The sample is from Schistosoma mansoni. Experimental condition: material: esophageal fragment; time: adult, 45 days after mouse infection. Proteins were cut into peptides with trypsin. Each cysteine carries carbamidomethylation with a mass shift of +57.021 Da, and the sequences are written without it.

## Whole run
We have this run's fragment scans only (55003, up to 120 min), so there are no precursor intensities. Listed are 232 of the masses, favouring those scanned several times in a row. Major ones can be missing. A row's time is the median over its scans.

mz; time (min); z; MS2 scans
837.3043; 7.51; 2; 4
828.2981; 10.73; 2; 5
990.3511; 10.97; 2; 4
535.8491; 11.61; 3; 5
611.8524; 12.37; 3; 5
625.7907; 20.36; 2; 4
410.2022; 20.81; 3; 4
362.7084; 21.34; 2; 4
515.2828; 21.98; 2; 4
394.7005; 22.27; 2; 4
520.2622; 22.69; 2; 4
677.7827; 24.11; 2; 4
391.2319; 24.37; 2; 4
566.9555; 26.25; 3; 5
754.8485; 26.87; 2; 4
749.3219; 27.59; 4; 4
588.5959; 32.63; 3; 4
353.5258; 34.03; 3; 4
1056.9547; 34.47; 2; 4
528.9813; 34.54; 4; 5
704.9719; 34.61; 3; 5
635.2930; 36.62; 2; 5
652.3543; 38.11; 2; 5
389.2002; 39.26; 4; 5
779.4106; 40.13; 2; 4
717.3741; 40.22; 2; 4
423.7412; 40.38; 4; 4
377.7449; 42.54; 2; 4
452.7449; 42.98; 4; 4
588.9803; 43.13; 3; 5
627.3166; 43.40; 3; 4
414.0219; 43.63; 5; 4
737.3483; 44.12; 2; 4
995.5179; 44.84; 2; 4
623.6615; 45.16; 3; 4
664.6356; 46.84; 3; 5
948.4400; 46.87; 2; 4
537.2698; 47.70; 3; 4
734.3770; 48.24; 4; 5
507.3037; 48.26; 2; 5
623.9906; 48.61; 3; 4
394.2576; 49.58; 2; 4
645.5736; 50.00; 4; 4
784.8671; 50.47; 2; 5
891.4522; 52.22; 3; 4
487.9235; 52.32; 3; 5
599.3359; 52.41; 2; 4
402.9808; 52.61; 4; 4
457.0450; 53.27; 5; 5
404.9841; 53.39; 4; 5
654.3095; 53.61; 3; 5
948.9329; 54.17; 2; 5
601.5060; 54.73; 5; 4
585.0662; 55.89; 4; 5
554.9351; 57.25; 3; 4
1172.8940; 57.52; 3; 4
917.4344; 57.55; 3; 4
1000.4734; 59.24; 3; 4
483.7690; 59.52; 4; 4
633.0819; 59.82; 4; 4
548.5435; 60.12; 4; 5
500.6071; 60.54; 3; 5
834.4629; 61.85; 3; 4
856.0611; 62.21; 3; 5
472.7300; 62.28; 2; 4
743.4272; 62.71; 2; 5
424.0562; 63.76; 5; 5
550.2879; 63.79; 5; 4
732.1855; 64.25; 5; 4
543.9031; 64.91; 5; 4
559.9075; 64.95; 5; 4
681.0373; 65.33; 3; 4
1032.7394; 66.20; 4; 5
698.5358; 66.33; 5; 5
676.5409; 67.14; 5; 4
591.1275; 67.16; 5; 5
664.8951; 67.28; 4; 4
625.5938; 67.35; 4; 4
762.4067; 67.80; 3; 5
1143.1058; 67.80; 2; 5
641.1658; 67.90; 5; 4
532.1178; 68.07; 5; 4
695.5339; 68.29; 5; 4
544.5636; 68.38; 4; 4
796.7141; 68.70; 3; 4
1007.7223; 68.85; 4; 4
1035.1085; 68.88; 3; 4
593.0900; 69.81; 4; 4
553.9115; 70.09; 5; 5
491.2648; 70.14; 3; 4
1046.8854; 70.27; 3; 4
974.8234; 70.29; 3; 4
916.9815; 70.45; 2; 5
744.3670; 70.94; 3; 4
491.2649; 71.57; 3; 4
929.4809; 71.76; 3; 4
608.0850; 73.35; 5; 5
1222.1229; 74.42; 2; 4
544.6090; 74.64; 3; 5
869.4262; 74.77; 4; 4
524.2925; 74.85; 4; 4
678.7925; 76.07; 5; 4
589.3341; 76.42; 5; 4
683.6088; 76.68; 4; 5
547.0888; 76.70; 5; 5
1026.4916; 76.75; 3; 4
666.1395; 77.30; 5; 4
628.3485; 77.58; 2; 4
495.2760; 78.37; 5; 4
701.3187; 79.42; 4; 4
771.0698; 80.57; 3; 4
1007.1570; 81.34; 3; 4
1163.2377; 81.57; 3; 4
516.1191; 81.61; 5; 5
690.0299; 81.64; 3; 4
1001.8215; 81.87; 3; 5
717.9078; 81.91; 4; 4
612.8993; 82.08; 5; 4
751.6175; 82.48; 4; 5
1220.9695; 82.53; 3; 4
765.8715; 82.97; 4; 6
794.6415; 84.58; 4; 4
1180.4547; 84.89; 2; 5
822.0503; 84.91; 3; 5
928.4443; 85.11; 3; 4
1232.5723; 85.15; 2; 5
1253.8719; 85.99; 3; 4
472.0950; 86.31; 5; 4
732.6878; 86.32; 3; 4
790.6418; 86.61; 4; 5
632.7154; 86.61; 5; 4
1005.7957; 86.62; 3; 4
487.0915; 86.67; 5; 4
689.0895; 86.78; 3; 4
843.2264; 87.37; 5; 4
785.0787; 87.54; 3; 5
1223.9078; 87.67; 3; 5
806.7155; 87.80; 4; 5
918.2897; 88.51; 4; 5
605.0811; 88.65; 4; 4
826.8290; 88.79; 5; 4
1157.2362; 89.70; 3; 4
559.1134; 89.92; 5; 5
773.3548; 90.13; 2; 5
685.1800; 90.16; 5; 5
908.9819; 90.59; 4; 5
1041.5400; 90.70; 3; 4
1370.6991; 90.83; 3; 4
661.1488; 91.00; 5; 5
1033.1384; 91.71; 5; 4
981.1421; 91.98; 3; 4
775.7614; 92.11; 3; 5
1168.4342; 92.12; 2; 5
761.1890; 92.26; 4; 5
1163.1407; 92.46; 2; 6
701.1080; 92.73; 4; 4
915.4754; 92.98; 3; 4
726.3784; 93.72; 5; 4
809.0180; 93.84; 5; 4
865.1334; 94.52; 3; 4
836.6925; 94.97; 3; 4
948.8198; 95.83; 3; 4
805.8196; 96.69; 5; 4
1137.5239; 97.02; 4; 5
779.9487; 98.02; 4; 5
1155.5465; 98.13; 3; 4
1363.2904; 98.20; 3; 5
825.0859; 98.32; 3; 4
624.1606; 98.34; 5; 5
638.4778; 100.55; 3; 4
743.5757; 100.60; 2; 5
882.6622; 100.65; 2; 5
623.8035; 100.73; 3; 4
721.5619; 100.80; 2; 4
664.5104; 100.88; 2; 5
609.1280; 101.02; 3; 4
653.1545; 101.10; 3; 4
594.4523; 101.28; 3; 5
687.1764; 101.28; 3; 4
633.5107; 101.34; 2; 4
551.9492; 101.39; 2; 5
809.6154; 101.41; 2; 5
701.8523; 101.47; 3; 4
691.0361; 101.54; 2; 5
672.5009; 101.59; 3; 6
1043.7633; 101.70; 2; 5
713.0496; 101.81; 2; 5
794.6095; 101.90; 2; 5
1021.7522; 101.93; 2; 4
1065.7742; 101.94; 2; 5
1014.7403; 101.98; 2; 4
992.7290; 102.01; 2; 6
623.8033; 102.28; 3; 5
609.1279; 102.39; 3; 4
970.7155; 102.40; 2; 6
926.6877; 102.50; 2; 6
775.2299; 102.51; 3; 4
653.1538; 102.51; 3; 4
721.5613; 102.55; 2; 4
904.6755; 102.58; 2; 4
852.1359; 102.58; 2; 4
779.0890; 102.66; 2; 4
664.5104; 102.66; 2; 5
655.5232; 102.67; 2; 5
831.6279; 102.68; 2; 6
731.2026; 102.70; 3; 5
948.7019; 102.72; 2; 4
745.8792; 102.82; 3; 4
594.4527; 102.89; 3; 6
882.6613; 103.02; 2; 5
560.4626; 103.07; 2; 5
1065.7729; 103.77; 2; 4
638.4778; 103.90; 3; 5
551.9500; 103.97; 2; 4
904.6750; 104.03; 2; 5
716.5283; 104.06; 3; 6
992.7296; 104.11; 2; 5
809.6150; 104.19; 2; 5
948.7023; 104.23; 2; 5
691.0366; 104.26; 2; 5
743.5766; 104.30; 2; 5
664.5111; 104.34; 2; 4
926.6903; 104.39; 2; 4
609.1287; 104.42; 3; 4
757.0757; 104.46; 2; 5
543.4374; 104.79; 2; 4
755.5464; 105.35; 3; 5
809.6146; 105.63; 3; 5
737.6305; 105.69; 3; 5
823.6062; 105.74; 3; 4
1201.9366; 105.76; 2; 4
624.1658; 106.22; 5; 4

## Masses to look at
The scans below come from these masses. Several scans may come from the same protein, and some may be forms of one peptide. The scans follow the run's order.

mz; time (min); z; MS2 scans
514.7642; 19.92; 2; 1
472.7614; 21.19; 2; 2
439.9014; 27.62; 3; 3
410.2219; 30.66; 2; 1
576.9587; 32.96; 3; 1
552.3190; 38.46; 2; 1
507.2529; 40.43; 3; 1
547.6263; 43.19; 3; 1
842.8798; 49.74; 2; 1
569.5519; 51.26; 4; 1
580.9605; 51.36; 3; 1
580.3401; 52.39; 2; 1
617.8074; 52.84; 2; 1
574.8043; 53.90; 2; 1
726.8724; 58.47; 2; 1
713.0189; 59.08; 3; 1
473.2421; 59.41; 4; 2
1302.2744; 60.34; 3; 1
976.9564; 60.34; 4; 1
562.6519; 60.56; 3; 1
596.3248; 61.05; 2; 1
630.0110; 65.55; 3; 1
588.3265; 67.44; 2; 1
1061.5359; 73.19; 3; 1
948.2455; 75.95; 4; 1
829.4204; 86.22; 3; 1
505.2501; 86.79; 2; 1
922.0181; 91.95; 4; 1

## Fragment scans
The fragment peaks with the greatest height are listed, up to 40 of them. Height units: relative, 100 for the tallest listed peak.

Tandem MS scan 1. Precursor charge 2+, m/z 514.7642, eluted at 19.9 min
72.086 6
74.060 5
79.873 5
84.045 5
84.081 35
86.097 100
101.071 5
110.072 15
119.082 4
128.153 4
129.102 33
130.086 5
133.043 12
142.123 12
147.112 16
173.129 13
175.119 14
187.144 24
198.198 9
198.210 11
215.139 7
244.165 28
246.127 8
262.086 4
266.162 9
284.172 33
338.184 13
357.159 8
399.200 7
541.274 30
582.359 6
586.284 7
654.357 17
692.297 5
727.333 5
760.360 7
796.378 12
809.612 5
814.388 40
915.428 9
Interpreted peaks:
ion	m/z
Imm-L/I	86.097
y7+	814.388
Imm-K-NH3	84.081
y1-H2O+	129.102
y2+	284.172
y5+	541.274
a2+	187.144
y6+	654.357
y1+	147.112
Imm-H	110.072
Imm-C(cam)	133.043
y7-H2O+	796.378
y2-H2O+	266.162
y8+	915.428
b3-H2O+	357.159
y3+	399.200
b2+	215.139
Imm-T	74.060
y1-NH3+	130.086
int(TC)	262.086
Best hit: ITCLAADHK (99%)

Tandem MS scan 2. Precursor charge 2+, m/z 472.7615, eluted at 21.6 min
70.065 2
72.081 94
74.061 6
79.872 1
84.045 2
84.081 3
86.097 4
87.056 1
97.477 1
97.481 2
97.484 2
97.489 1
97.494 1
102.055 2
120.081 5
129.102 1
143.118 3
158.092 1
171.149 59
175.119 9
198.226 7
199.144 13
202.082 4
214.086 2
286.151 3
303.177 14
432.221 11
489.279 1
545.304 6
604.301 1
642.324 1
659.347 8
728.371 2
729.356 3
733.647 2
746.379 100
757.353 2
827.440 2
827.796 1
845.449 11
Interpreted peaks:
ion	m/z
y6+	746.379
Imm-V	72.081
a2+	171.149
y2+	303.177
b2+	199.144
y7+	845.449
y3+	432.221
y1+	175.119
y5+	659.347
y4+	545.304
int(SN)	202.082
Imm-L/I	86.097
y2-NH3+	286.151
y6-NH3+	729.356
Imm-E-H2O	84.045
y6-H2O+	728.371
Imm-E	102.055
y7-H2O+	827.440
y1-NH3+	158.092
Imm-N	87.056
y5-NH3+	642.324
Best hit: VVSNIEQR (99%)

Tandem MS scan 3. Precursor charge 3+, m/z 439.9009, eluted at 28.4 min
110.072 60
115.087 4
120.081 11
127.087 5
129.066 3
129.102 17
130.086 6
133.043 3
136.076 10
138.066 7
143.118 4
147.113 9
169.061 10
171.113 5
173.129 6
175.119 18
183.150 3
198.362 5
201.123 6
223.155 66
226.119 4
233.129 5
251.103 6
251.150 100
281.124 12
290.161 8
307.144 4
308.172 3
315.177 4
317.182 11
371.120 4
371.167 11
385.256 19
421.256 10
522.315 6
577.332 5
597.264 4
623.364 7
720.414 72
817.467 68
Interpreted peaks:
ion	m/z
y6+	720.414
y7+	817.467
Imm-H	110.072
y3+	385.256
y1+	175.119
b2-NH3+	169.061
y5+	623.364
y4+	522.315
b4-NH3+	371.120
Best hit: ANSDLPPTHPIR (99%)

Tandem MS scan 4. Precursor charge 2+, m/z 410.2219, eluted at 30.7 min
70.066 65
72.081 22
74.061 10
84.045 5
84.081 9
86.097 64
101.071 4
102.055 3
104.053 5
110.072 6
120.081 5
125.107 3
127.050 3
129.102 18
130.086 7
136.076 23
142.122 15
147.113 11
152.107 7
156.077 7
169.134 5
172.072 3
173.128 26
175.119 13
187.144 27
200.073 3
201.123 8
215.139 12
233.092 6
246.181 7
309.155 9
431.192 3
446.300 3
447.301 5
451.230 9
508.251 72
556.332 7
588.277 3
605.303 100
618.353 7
Interpreted peaks:
ion	m/z
y5+	605.303
y4+	508.251
Imm-P	70.066
Imm-L/I	86.097
a2+	187.144
y1+	175.119
b2+	215.139
Imm-T	74.061
y3+	451.230
Imm-F	120.081
Imm-E-H2O	84.045
int(PGFE)	431.192
y5-NH3+	588.277
Imm-E	102.055
Best hit: LTPGFER (95%)

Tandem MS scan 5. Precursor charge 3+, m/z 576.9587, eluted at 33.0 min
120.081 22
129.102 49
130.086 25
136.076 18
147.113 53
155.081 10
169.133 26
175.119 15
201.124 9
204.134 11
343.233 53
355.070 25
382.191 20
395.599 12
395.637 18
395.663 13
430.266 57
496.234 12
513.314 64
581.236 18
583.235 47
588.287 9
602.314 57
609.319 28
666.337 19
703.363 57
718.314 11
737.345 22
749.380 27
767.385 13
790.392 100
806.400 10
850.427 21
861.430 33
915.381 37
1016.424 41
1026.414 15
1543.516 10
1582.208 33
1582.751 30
Interpreted peaks:
ion	m/z
y8+	790.392
y4+	430.266
y7+	703.363
y6+	602.314
y3+	343.233
y1+	147.113
y1-H2O+	129.102
y9+	861.430
b17+	1582.751
b6+	609.319
b8-H2O+	749.380
y1-NH3+	130.086
b9-H2O+	850.427
b3+	382.191
b7+	666.337
b8+	767.385
b5+	496.234
Best hit: LMHGGLGTTASTGDSPVK (99%)

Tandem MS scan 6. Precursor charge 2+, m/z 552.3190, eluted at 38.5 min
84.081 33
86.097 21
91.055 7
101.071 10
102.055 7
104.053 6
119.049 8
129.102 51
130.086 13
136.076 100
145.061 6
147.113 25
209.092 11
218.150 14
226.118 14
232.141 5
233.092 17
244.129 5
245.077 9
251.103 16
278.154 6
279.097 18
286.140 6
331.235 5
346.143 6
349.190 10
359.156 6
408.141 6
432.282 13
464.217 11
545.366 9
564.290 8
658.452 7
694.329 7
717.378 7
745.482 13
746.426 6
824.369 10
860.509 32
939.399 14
Interpreted peaks:
ion	m/z
y1-H2O+	129.102
Imm-K-NH3	84.081
y8+	860.509
y1+	147.113
Imm-L/I	86.097
y2+	218.150
b2-H2O+	226.118
y7+	745.482
y1-NH3+	130.086
y4+	432.282
y5+	545.366
y6+	658.452
b3+	359.156
b2+	244.129
y3+	331.235
Best hit: DKDSLITLAK (99%)
Another precursor seems to contribute: YDEMVDAMK, charge 2, m/z 551.23; its peaks: y2+ 278.154, b2+ 279.097, y3+ 349.190, b3+ 408.141, y4+ 464.217, y6+ 694.329

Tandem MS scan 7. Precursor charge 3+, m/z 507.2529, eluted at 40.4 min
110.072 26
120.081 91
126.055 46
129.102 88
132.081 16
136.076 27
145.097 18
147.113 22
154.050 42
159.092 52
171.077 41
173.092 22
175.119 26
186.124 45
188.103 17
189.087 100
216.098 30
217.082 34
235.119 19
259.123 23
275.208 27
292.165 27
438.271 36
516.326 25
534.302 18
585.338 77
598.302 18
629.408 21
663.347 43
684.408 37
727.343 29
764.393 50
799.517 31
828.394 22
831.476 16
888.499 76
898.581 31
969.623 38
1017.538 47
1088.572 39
Interpreted peaks:
ion	m/z
a2+	189.087
Imm-F	120.081
y1-H2O+	129.102
y4+	585.338
y7+	888.499
y8+	1017.538
y9+	1088.572
y5+	684.408
y3+	438.271
b2+	217.082
int(NT)	216.098
Imm-Y	136.076
y2+	275.208
int(YK)	292.165
y1+	147.113
int(TA)	173.092
int(TA-CO)	145.097
int(NT-CO)	188.103
y6+	831.476
Best hit: SENTAEGFVFYKK (99%)

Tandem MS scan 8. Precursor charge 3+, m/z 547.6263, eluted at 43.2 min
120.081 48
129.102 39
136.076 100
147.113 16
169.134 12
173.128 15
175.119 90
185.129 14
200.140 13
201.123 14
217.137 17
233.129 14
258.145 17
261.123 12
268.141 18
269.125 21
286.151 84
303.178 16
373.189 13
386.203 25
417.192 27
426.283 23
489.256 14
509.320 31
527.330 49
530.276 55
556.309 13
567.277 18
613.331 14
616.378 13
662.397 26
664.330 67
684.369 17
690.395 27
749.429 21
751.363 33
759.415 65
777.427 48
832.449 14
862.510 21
Interpreted peaks:
ion	m/z
Imm-Y	136.076
y5+	664.330
b7-H2O+	759.415
b5+	527.330
b7+	777.427
y1-H2O+	129.102
y6+	751.363
b5-H2O+	509.320
b6+	690.395
a6+	662.397
y3-H2O+	386.203
b4+	426.283
a7+	749.429
y4+	567.277
y2-NH3+	258.145
y1+	147.113
int(SL-CO)	173.128
int(SL)	201.123
int(PY-CO)	233.129
int(PY)	261.123
Best hit: RGVITYSLSPYEQK (99%)

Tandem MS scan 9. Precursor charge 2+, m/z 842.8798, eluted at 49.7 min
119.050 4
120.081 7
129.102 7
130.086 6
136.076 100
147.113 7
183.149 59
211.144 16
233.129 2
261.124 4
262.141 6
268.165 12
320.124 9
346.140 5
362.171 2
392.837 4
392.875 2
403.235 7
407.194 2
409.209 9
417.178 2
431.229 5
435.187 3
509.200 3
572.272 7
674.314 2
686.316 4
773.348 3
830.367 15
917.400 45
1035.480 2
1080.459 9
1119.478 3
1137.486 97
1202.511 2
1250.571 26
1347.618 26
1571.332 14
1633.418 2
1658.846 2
Interpreted peaks:
ion	m/z
Imm-Y	136.076
y10+	1137.486
int(PI-CO)	183.149
y8+	917.400
y12+	1347.618
y11+	1250.571
int(PI)	211.144
y7+	830.367
int(PIG)	268.165
b3-H2O+	320.124
y9+	1080.459
y3+	409.209
Imm-F	120.081
y1+	147.113
y4+	572.272
y1-H2O+	129.102
y2+	262.141
y1-NH3+	130.086
int(YPIG)	431.229
y5+	686.316
int(YP)	261.124
y6+	773.348
b4+	435.187
y10-H2O+	1119.478
y12++	674.314
a4+	407.194
b4-H2O+	417.178
int(YP-CO)	233.129
Best hit: SSYPIGYSGSNYFDK (99%)

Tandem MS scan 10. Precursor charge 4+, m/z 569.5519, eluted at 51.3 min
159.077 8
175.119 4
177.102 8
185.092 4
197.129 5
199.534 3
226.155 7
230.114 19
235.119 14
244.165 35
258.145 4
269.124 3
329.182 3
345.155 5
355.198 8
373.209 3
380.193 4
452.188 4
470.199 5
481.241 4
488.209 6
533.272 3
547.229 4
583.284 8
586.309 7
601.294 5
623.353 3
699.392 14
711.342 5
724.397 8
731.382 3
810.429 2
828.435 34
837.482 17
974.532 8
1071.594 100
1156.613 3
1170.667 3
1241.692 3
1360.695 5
Interpreted peaks:
ion	m/z
y9+	1071.594
y2+	244.165
int(SAA)	230.114
y7+	837.482
int(PHLTHI)	699.392
int(PH)	235.119
y3-H2O+	355.198
int(SA)	159.077
y8+	974.532
y6+	724.397
b8-H2O+	583.284
int(PHLTH)	586.309
y2-H2O+	226.155
b7+	488.209
b10-H2O+	711.342
b8+	601.294
b7-H2O+	470.199
int(VP)	197.129
int(THIE)	481.241
int(HIE)	380.193
int(SGL)	258.145
y5+	623.353
int(SGLA)	329.182
y11+	1241.692
y10+	1170.667
y3+	373.209
Best hit: AAGGSSGLAGFSAAVPHLTHIEPK (90%)

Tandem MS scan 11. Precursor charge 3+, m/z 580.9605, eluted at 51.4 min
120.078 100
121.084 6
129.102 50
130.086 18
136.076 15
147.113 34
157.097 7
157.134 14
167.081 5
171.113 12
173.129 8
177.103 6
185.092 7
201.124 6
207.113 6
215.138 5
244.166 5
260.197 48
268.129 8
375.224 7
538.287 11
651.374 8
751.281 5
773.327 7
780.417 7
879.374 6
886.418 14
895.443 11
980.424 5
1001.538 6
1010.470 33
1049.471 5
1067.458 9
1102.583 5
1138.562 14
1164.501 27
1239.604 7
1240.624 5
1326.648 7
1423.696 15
Interpreted peaks:
ion	m/z
y1-H2O+	129.102
y2+	260.197
y1+	147.113
y8+	1010.470
y1-NH3+	130.086
y12+	1423.696
Imm-Y	136.076
y9+	1138.562
b2+	171.113
y7+	895.443
y4+	538.287
y5+	651.374
y11+	1326.648
y3+	375.224
y6+	780.417
int(PS-CO)	157.097
y10+	1239.604
int(PS)	185.092
int(PS-H2O)	167.081
Best hit: LGFPSTKDDELYDIK (99%)

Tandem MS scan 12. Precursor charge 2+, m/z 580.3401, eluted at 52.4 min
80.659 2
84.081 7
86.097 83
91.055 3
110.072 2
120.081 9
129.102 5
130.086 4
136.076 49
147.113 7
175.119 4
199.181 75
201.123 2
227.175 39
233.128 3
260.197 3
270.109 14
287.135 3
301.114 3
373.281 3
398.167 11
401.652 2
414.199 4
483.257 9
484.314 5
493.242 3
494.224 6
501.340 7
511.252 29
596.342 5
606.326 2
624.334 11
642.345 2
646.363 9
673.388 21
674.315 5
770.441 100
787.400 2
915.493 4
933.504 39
Interpreted peaks:
ion	m/z
y7+	770.441
Imm-L/I	86.097
a2+	199.181
Imm-Y	136.076
b2+	227.175
y8+	933.504
int(PGDQL)	511.252
y6+	673.388
int(PGD)	270.109
int(PGDQ)	398.167
int(PGDQLI)	624.334
y1+	147.113
Imm-K-NH3	84.081
y4+	501.340
y1-H2O+	129.102
y4-NH3+	484.314
int(GDQL)	414.199
y8-H2O+	915.493
y1-NH3+	130.086
y3+	373.281
int(GDQ)	301.114
y2+	260.197
b7+	787.400
Best hit: LIYPGDQLIK (99%)

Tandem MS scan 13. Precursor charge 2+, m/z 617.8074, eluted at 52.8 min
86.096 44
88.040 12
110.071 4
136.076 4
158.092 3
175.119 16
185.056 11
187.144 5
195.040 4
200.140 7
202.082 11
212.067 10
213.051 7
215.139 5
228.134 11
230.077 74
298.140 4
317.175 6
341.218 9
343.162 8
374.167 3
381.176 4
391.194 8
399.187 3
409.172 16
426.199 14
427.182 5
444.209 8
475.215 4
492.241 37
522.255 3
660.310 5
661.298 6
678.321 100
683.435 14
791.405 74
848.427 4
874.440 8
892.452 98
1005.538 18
Interpreted peaks:
ion	m/z
y5+	678.321
y7+	892.452
b2+	230.077
y6+	791.405
Imm-L/I	86.096
y4+	492.241
y8+	1005.538
y1+	175.119
b4-H2O+	426.199
a1+	88.040
a2+	202.082
int(NL)	228.134
b2-H2O+	212.067
b3+	343.162
b4+	444.209
y3+	391.194
y7-H2O+	874.440
int(NL-CO)	200.140
b2-NH3+	213.051
y5-NH3+	661.298
y5-H2O+	660.310
b4-NH3+	427.182
int(LT-CO)	187.144
int(LT)	215.139
y4-NH3+	475.215
y3-NH3+	374.167
y1-NH3+	158.092
Best hit: DNLTLWTSER (99%)

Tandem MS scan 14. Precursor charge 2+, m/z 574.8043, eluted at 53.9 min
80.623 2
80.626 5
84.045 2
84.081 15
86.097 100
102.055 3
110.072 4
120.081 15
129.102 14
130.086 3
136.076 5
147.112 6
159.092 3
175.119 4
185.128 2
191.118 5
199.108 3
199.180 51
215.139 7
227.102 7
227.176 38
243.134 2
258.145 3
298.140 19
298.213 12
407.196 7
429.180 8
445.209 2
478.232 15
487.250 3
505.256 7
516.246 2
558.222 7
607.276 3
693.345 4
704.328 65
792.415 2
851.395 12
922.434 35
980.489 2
Interpreted peaks:
ion	m/z
Imm-L/I	86.097
y6+	704.328
a2+	199.180
b2+	227.176
y8+	922.434
int(PEA)	298.140
Imm-K-NH3	84.081
y4+	478.232
Imm-F	120.081
y1-H2O+	129.102
y7+	851.395
b3+	298.213
int(PEAM)	429.180
y3+	407.196
int(PEAME)	558.222
int(PE)	227.102
y1+	147.112
y5+	607.276
y1-NH3+	130.086
int(PE-CO)	199.108
y2-H2O+	258.145
Imm-E	102.055
Imm-E-H2O	84.045
int(LA)	185.128
int(AFPE)	445.209
Best hit: LLAFPEAMEK (99%)

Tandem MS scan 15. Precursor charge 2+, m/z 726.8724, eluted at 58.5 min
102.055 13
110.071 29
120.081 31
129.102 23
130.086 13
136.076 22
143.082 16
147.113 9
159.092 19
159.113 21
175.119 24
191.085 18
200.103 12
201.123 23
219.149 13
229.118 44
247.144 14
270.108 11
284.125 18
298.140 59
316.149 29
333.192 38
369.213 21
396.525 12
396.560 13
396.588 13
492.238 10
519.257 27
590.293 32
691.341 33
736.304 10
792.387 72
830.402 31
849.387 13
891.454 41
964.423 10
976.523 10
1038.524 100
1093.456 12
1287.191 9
Interpreted peaks:
ion	m/z
y9+	1038.524
y7+	792.387
b3-H2O+	298.140
b2+	229.118
y8+	891.454
y2+	333.192
y6+	691.341
y5+	590.293
Imm-F	120.081
b3+	316.149
y4+	519.257
y1-H2O+	129.102
a2+	201.123
Imm-W	159.092
int(VF)	247.144
Imm-E	102.055
y1-NH3+	130.086
int(VF-CO)	219.149
y1+	147.113
Best hit: LDSVFVTTAGEWK (99%)

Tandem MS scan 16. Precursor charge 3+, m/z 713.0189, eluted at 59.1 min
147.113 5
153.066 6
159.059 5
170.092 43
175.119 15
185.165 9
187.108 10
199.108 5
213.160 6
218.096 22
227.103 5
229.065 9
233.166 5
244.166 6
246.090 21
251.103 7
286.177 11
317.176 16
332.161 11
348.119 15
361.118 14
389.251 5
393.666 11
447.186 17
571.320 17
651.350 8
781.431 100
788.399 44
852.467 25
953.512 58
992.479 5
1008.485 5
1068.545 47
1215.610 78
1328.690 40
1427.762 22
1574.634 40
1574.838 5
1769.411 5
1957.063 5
Interpreted peaks:
ion	m/z
y7+	781.431
y11+	1215.610
y9+	953.512
y10+	1068.545
y12+	1328.690
y8+	852.467
y13+	1427.762
a2+	218.096
b2+	246.090
y1+	175.119
b3+	361.118
int(SVV)	286.177
int(SV)	187.108
b2-NH3+	229.065
int(VI-CO)	185.165
int(YS)	251.103
int(VI)	213.160
int(PT)	199.108
y3+	389.251
Best hit: NMDYSVVIFDTAPTGHTLR (99%)

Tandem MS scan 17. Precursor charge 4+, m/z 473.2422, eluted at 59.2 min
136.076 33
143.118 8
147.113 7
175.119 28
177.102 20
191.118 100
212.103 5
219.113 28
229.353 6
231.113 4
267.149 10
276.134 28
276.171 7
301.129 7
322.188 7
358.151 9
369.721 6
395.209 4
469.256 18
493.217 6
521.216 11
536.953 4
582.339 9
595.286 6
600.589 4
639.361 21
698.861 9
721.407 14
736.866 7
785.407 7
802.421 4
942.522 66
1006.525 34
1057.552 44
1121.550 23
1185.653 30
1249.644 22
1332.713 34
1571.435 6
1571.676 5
Interpreted peaks:
ion	m/z
a2+	191.118
y8-CH4SO+	942.522
y9-CH4SO+	1057.552
y8+	1006.525
y11-CH4SO+	1332.713
y10-CH4SO+	1185.653
b2+	219.113
int(FAG)	276.134
y1+	175.119
y9+	1121.550
y10+	1249.644
y11++	698.861
y6-NH3+	785.407
Best hit: AFAGFFKDGFPNLM[Oxidation]RR (90%)
Another precursor seems to contribute: YHGYPYGLFFR, charge 3, m/z 473.90; its peaks: b2+ 301.129, y2+ 322.188, b3+ 358.151, y3+ 469.256, b4+ 521.216, y4+ 582.339, y5+ 639.361, y6+ 802.421

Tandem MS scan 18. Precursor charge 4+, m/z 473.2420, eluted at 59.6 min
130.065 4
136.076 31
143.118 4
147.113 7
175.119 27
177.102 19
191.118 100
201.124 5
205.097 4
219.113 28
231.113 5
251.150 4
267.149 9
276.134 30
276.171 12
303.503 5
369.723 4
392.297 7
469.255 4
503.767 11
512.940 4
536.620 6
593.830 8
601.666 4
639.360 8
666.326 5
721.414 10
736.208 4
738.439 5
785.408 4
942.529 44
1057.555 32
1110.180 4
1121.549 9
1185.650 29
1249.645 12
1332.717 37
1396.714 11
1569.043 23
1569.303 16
The same precursor as scan 17 and at about the same time. Shared peaks include scan 17's b2+, y1+, y9+ and y10+.
Interpreted peaks:
ion	m/z
a2+	191.118
y8-CH4SO+	942.529
y11-CH4SO+	1332.717
y9-CH4SO+	1057.555
int(FAG)	276.134
y10-CH4SO+	1185.650
b2+	219.113
y1+	175.119
y10+	1249.645
y11+	1396.714
y8++	503.767
y9+	1121.549
y6-CH4SO+	738.439
y6-NH3+	785.408
Best hit: AFAGFFKDGFPNLM[Oxidation]RR (90%)

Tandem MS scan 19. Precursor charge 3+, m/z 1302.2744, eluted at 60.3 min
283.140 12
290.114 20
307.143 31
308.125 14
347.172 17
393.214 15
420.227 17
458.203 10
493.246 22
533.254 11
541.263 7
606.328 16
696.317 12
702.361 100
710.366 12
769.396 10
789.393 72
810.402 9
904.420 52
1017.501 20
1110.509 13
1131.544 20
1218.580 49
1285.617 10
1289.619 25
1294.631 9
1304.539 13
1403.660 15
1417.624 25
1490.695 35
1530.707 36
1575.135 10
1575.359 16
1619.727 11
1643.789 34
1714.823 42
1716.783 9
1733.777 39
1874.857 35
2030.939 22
Interpreted peaks:
ion	m/z
y6+	702.361
y7+	789.393
y8+	904.420
y11+	1218.580
b16+	1714.823
y16+	1733.777
b14+	1530.707
y14+	1490.695
b17+	1874.857
b15+	1643.789
y2+	307.143
y12+	1289.619
b13+	1417.624
y19+	2030.939
y10+	1131.544
y9+	1017.501
b3-H2O+	290.114
y3+	420.227
y13+	1403.660
b3+	308.125
b12+	1304.539
int(PGQ)	283.140
y15+	1619.727
int(CPSI)	458.203
int(PSINE)	541.263
Best hit: YSGLSVDTNDDHLLLACPSINESNASNIDSPGQICK (99%)

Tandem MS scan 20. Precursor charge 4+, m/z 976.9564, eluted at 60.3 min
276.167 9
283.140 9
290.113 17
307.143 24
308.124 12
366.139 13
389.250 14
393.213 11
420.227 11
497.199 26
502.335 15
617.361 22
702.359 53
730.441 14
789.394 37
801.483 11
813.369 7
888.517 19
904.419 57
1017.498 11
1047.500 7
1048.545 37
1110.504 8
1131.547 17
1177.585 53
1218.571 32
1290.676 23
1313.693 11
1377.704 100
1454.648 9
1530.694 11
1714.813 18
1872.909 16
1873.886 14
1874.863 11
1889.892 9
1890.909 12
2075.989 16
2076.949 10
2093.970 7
Same neutral mass as scan 19, in a different charge state and at about the same time. Shared peaks include that scan's y2+, y3+, y6+, y7+, y8+, y9+, y10+ and y11+.
Interpreted peaks:
ion	m/z
y8+	904.419
y6+	702.359
y7+	789.394
y11+	1218.571
y2+	307.143
b16+	1714.813
y10+	1131.547
b3-H2O+	290.113
b3+	308.124
b17+	1874.863
b14+	1530.694
y3+	420.227
y9+	1017.498
int(PGQ)	283.140
Best hit: YSGLSVDTNDDHLLLACPSINESNASNIDSPGQICK (90%)

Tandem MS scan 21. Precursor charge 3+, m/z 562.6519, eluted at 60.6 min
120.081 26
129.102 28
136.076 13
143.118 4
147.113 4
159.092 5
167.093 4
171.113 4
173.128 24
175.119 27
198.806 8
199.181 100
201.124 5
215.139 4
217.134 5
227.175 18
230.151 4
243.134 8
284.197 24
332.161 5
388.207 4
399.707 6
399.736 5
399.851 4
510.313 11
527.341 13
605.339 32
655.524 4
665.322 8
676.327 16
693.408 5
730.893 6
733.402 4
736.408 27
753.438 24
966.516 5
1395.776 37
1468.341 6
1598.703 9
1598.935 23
Interpreted peaks:
ion	m/z
a2+	199.181
y12-CH4SO+	1395.776
y1+	175.119
y6-NH3+	736.408
Imm-F	120.081
b3+	284.197
y6+	753.438
b2+	227.175
y4+	527.341
y4-NH3+	510.313
int(LE)	243.134
int(IG-CO)	143.118
int(LE-CO)	215.139
int(IG)	171.113
Best hit: LIGLLEM[Oxidation]FPEPVRR (80%)

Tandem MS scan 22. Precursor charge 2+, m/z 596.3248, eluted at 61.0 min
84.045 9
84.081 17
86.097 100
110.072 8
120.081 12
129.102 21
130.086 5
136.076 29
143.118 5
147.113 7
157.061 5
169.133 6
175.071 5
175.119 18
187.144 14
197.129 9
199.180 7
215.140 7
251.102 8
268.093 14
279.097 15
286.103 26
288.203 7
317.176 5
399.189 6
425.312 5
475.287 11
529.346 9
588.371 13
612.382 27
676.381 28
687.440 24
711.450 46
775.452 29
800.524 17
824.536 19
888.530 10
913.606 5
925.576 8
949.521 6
Interpreted peaks:
ion	m/z
Imm-L/I	86.097
y6-CH4SO+	711.450
y6+	775.452
y5+	676.381
y5-CH4SO+	612.382
b3-H2O+	286.103
y7-CH4SO+	824.536
y1+	175.119
y7+	888.530
y4+	529.346
Imm-Q-NH3	84.045
y2+	288.203
b4-H2O+	399.189
a2+	175.071
Best hit: DSTLVM[Oxidation]QLLR (99%)
Another precursor seems to contribute: YDIIVLGTGLK, charge 2, m/z 596.35; its peaks: y1+ 147.113, b2+ 279.097, y5+ 475.287, y6+ 588.371, y7+ 687.440, y8+ 800.524, y9+ 913.606

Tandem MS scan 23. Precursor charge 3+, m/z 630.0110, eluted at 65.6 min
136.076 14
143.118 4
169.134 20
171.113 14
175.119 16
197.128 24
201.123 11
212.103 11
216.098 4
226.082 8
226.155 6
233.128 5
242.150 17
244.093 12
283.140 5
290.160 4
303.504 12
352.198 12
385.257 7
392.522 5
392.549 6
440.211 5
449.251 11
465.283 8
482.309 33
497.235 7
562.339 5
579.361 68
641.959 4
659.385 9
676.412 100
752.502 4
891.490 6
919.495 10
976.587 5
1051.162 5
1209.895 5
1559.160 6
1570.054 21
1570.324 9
Interpreted peaks:
ion	m/z
y6+	676.412
y5+	579.361
y4+	482.309
int(PV)	197.128
int(PV-CO)	169.134
b3+	242.150
y1+	175.119
b2+	171.113
int(NE)	244.093
y8+	919.495
y6-NH3+	659.385
y4-NH3+	465.283
int(NE-H2O)	226.082
y3+	385.257
y5-NH3+	562.339
int(PVNE)	440.211
int(NE-CO)	216.098
a2+	143.118
Best hit: LGALDFVGPVNEPPPPIR (90%)

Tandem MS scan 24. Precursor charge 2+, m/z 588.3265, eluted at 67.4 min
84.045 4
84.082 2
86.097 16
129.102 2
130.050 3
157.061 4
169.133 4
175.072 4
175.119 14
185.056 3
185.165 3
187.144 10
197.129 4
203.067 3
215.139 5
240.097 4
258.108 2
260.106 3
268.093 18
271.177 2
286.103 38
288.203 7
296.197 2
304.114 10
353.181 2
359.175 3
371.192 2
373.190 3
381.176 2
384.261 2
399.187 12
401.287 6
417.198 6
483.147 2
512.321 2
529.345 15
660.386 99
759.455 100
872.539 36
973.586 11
Relative to scan 22, this peptide measures about 16.00 Da lighter. Shared peaks include that scan's y1+, y2+ and y4+. Moved by the same mass: that scan's y5+ to 660.386, y6+ to 759.455, y7+ to 872.539.
Interpreted peaks:
ion	m/z
y6+	759.455
y5+	660.386
b3-H2O+	286.103
y7+	872.539
Imm-L/I	86.097
y4+	529.345
y1+	175.119
b4-H2O+	399.187
y8+	973.586
b3+	304.114
int(TL-CO)	187.144
y2+	288.203
b4+	417.198
y3+	401.287
int(TL)	215.139
Imm-Q-NH3	84.045
int(TL-H2O)	197.129
a2+	175.072
int(MQ)	260.106
int(VMQ)	359.175
b2-H2O+	185.056
int(MQL)	373.190
b2+	203.067
y2-NH3+	271.177
y3-NH3+	384.261
y4-NH3+	512.321
Best hit: DSTLVMQLLR (99%)

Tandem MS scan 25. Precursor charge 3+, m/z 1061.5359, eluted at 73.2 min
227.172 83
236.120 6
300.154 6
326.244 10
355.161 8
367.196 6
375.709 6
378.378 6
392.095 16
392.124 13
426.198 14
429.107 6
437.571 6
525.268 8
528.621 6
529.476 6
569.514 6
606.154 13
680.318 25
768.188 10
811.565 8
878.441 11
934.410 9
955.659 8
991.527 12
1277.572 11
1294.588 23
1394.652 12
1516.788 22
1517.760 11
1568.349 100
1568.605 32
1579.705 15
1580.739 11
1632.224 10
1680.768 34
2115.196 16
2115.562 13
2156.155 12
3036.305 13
Interpreted peaks:
ion	m/z
b2+	227.172
y13+	1680.768
y5+	680.318
y10+	1294.588
y12+	1579.705
y10-NH3+	1277.572
b3+	326.244
int(IDA)	300.154
Best hit: LLVIDAENGTLSYITWVNNEEKPNMYR (60%)

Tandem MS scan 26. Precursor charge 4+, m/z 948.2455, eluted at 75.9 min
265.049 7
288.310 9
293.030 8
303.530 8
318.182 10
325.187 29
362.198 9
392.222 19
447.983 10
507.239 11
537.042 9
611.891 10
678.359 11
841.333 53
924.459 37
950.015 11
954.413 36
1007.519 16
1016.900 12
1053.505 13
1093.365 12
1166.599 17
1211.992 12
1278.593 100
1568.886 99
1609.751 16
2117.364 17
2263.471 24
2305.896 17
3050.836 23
Interpreted peaks:
ion	m/z
y12+	1278.593
y8+	841.333
y9+	954.413
int(PNL)	325.187
b9+	1007.519
y5+	507.239
Best hit: LVQELTAHDIDVHNVIVNQLLFPNLLSSCDASSK (60%)

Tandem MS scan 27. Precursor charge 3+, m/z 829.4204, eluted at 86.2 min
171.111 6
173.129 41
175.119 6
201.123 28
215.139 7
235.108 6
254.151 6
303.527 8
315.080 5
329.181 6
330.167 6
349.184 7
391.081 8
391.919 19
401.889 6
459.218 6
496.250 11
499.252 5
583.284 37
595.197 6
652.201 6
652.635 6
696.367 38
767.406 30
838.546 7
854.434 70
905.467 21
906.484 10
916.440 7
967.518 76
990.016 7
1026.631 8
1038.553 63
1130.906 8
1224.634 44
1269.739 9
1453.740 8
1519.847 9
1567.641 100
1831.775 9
Interpreted peaks:
ion	m/z
y9+	967.518
y8+	854.434
y10+	1038.553
y11+	1224.634
a2+	173.129
y6+	696.367
y5+	583.284
y7+	767.406
b2+	201.123
y4+	496.250
y13+	1453.740
y3+	349.184
int(LT)	215.139
y1+	175.119
int(SF)	235.108
b6-H2O+	499.252
Best hit: TVTSGASSASALTQWALSALSFSSR (99%)

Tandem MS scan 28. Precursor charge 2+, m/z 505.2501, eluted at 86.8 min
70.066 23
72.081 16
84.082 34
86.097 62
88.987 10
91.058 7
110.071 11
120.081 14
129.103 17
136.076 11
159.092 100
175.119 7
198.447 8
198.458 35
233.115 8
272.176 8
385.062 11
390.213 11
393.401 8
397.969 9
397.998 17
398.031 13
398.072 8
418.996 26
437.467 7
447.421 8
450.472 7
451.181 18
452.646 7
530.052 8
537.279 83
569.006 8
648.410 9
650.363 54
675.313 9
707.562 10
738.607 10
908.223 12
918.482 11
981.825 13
Interpreted peaks:
ion	m/z
Imm-W	159.092
y4+	537.279
Imm-L/I	86.097
y5+	650.363
Imm-F	120.081
y3+	390.213
y1+	175.119
Best hit: [Acetyl]-MWLFTNR (65%)

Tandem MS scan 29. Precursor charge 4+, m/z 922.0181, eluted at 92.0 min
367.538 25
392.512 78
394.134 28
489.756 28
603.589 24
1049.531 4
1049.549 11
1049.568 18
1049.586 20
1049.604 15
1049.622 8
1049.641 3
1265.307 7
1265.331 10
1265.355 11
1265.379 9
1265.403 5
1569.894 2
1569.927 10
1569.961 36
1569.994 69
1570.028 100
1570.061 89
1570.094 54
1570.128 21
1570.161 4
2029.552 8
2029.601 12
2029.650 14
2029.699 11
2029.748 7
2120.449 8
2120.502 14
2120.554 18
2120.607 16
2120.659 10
Interpreted peaks: no assignments
Best hit: no reliable match

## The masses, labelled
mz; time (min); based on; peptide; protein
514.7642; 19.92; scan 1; ITCLAADHK; DUF5736 domain-containing protein (A0A3Q0KQF3)
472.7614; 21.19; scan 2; VVSNIEQR; 14-3-3 protein, putative (G4LWW0)
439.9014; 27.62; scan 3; ANSDLPPTHPIR; 14-3-3 protein, putative (G4LWW0)
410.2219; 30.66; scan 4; LTPGFER; DUF5736 domain-containing protein (A0A3Q0KQF3)
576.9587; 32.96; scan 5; LMHGGLGTTASTGDSPVK; Putative liquid facets (A0A3Q0KE09)
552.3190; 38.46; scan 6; DKDSLITLAK; 14-3-3 protein, putative (G4LWW0)
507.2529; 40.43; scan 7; SENTAEGFVFYKK; 14-3-3 protein, putative (G4LWW0)
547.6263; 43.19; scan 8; RGVITYSLSPYEQK; Cytochrome b-c1 complex subunit 8 (G4VIZ2)
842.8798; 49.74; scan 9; SSYPIGYSGSNYFDK; Putative liquid facets (A0A3Q0KE09)
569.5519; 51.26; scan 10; AAGGSSGLAGFSAAVPHLTHIEPK; Mitochondrial import receptor subunit TOM22 homolog (G4VLT9)
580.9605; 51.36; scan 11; LGFPSTKDDELYDIK; DUF5736 domain-containing protein (A0A3Q0KQF3)
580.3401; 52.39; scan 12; LIYPGDQLIK; DUF5736 domain-containing protein (A0A3Q0KQF3)
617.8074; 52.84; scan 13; DNLTLWTSER; 14-3-3 protein, putative (G4LWW0)
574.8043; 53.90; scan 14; LLAFPEAMEK; ATPase ASNA1 homolog (A0A3Q0KVB9)
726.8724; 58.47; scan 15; LDSVFVTTAGEWK; N-terminal kinase-like protein (A0A3Q0KU05)
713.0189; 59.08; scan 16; NMDYSVVIFDTAPTGHTLR; ATPase ASNA1 homolog (A0A3Q0KVB9)
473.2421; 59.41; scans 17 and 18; AFAGFFKDGFPNLM[Oxidation]RR; Cytochrome b-c1 complex subunit 8 (G4VIZ2)
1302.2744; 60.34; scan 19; YSGLSVDTNDDHLLLACPSINESNASNIDSPGQICK; DUF5736 domain-containing protein (A0A3Q0KQF3)
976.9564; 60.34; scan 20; YSGLSVDTNDDHLLLACPSINESNASNIDSPGQICK; DUF5736 domain-containing protein (A0A3Q0KQF3)
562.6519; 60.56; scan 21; LIGLLEM[Oxidation]FPEPVRR (uncertain); Mitochondrial import receptor subunit TOM22 homolog (G4VLT9), if the peptide is right
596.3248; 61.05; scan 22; DSTLVM[Oxidation]QLLR; 14-3-3 protein, putative (G4LWW0)
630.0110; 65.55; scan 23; LGALDFVGPVNEPPPPIR; N-terminal kinase-like protein (A0A3Q0KU05)
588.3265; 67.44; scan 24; DSTLVMQLLR; 14-3-3 protein, putative (G4LWW0)
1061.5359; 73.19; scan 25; LLVIDAENGTLSYITWVNNEEKPNMYR (uncertain); DUF5736 domain-containing protein (A0A3Q0KQF3), if the peptide is right
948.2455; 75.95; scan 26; LVQELTAHDIDVHNVIVNQLLFPNLLSSCDASSK (uncertain); ATPase ASNA1 homolog (A0A3Q0KVB9), if the peptide is right
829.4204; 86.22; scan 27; TVTSGASSASALTQWALSALSFSSR; N-terminal kinase-like protein (A0A3Q0KU05)
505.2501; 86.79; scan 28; [Acetyl]-MWLFTNR (uncertain); N-terminal kinase-like protein (A0A3Q0KU05), if the peptide is right
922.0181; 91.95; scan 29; unknown; -

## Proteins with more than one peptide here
- Scans 1, 4, 11, 12, 19 and 20: 5 peptides of DUF5736 domain-containing protein (A0A3Q0KQF3). These scans cover residues 86-110, 130-138 and 244-286 of its 486 residues. Scan 25 may belong here too.
- Scans 2, 3, 6, 7, 13, 22 and 24: 6 peptides of 14-3-3 protein, putative (G4LWW0). These scans cover residues 14-23, 73-80, 118-130, 166-177 and 223-242 of its 246 residues.
- Scans 5 and 9: 2 peptides of Putative liquid facets (A0A3Q0KE09). These scans cover residues 150-167 and 176-190 of its 594 residues.
- Scans 8, 17 and 18: 2 peptides of Cytochrome b-c1 complex subunit 8 (G4VIZ2). These scans cover residues 10-39 of its 77 residues.
- Scans 14 and 16: 2 peptides of ATPase ASNA1 homolog (A0A3Q0KVB9). These scans cover residues 139-167 of its 342 residues. Scan 26 may belong here too.
- Scans 15, 23 and 27: 3 peptides of N-terminal kinase-like protein (A0A3Q0KU05). These scans cover residues 176-206 and 600-624 of its 888 residues. Scan 28 may belong here too.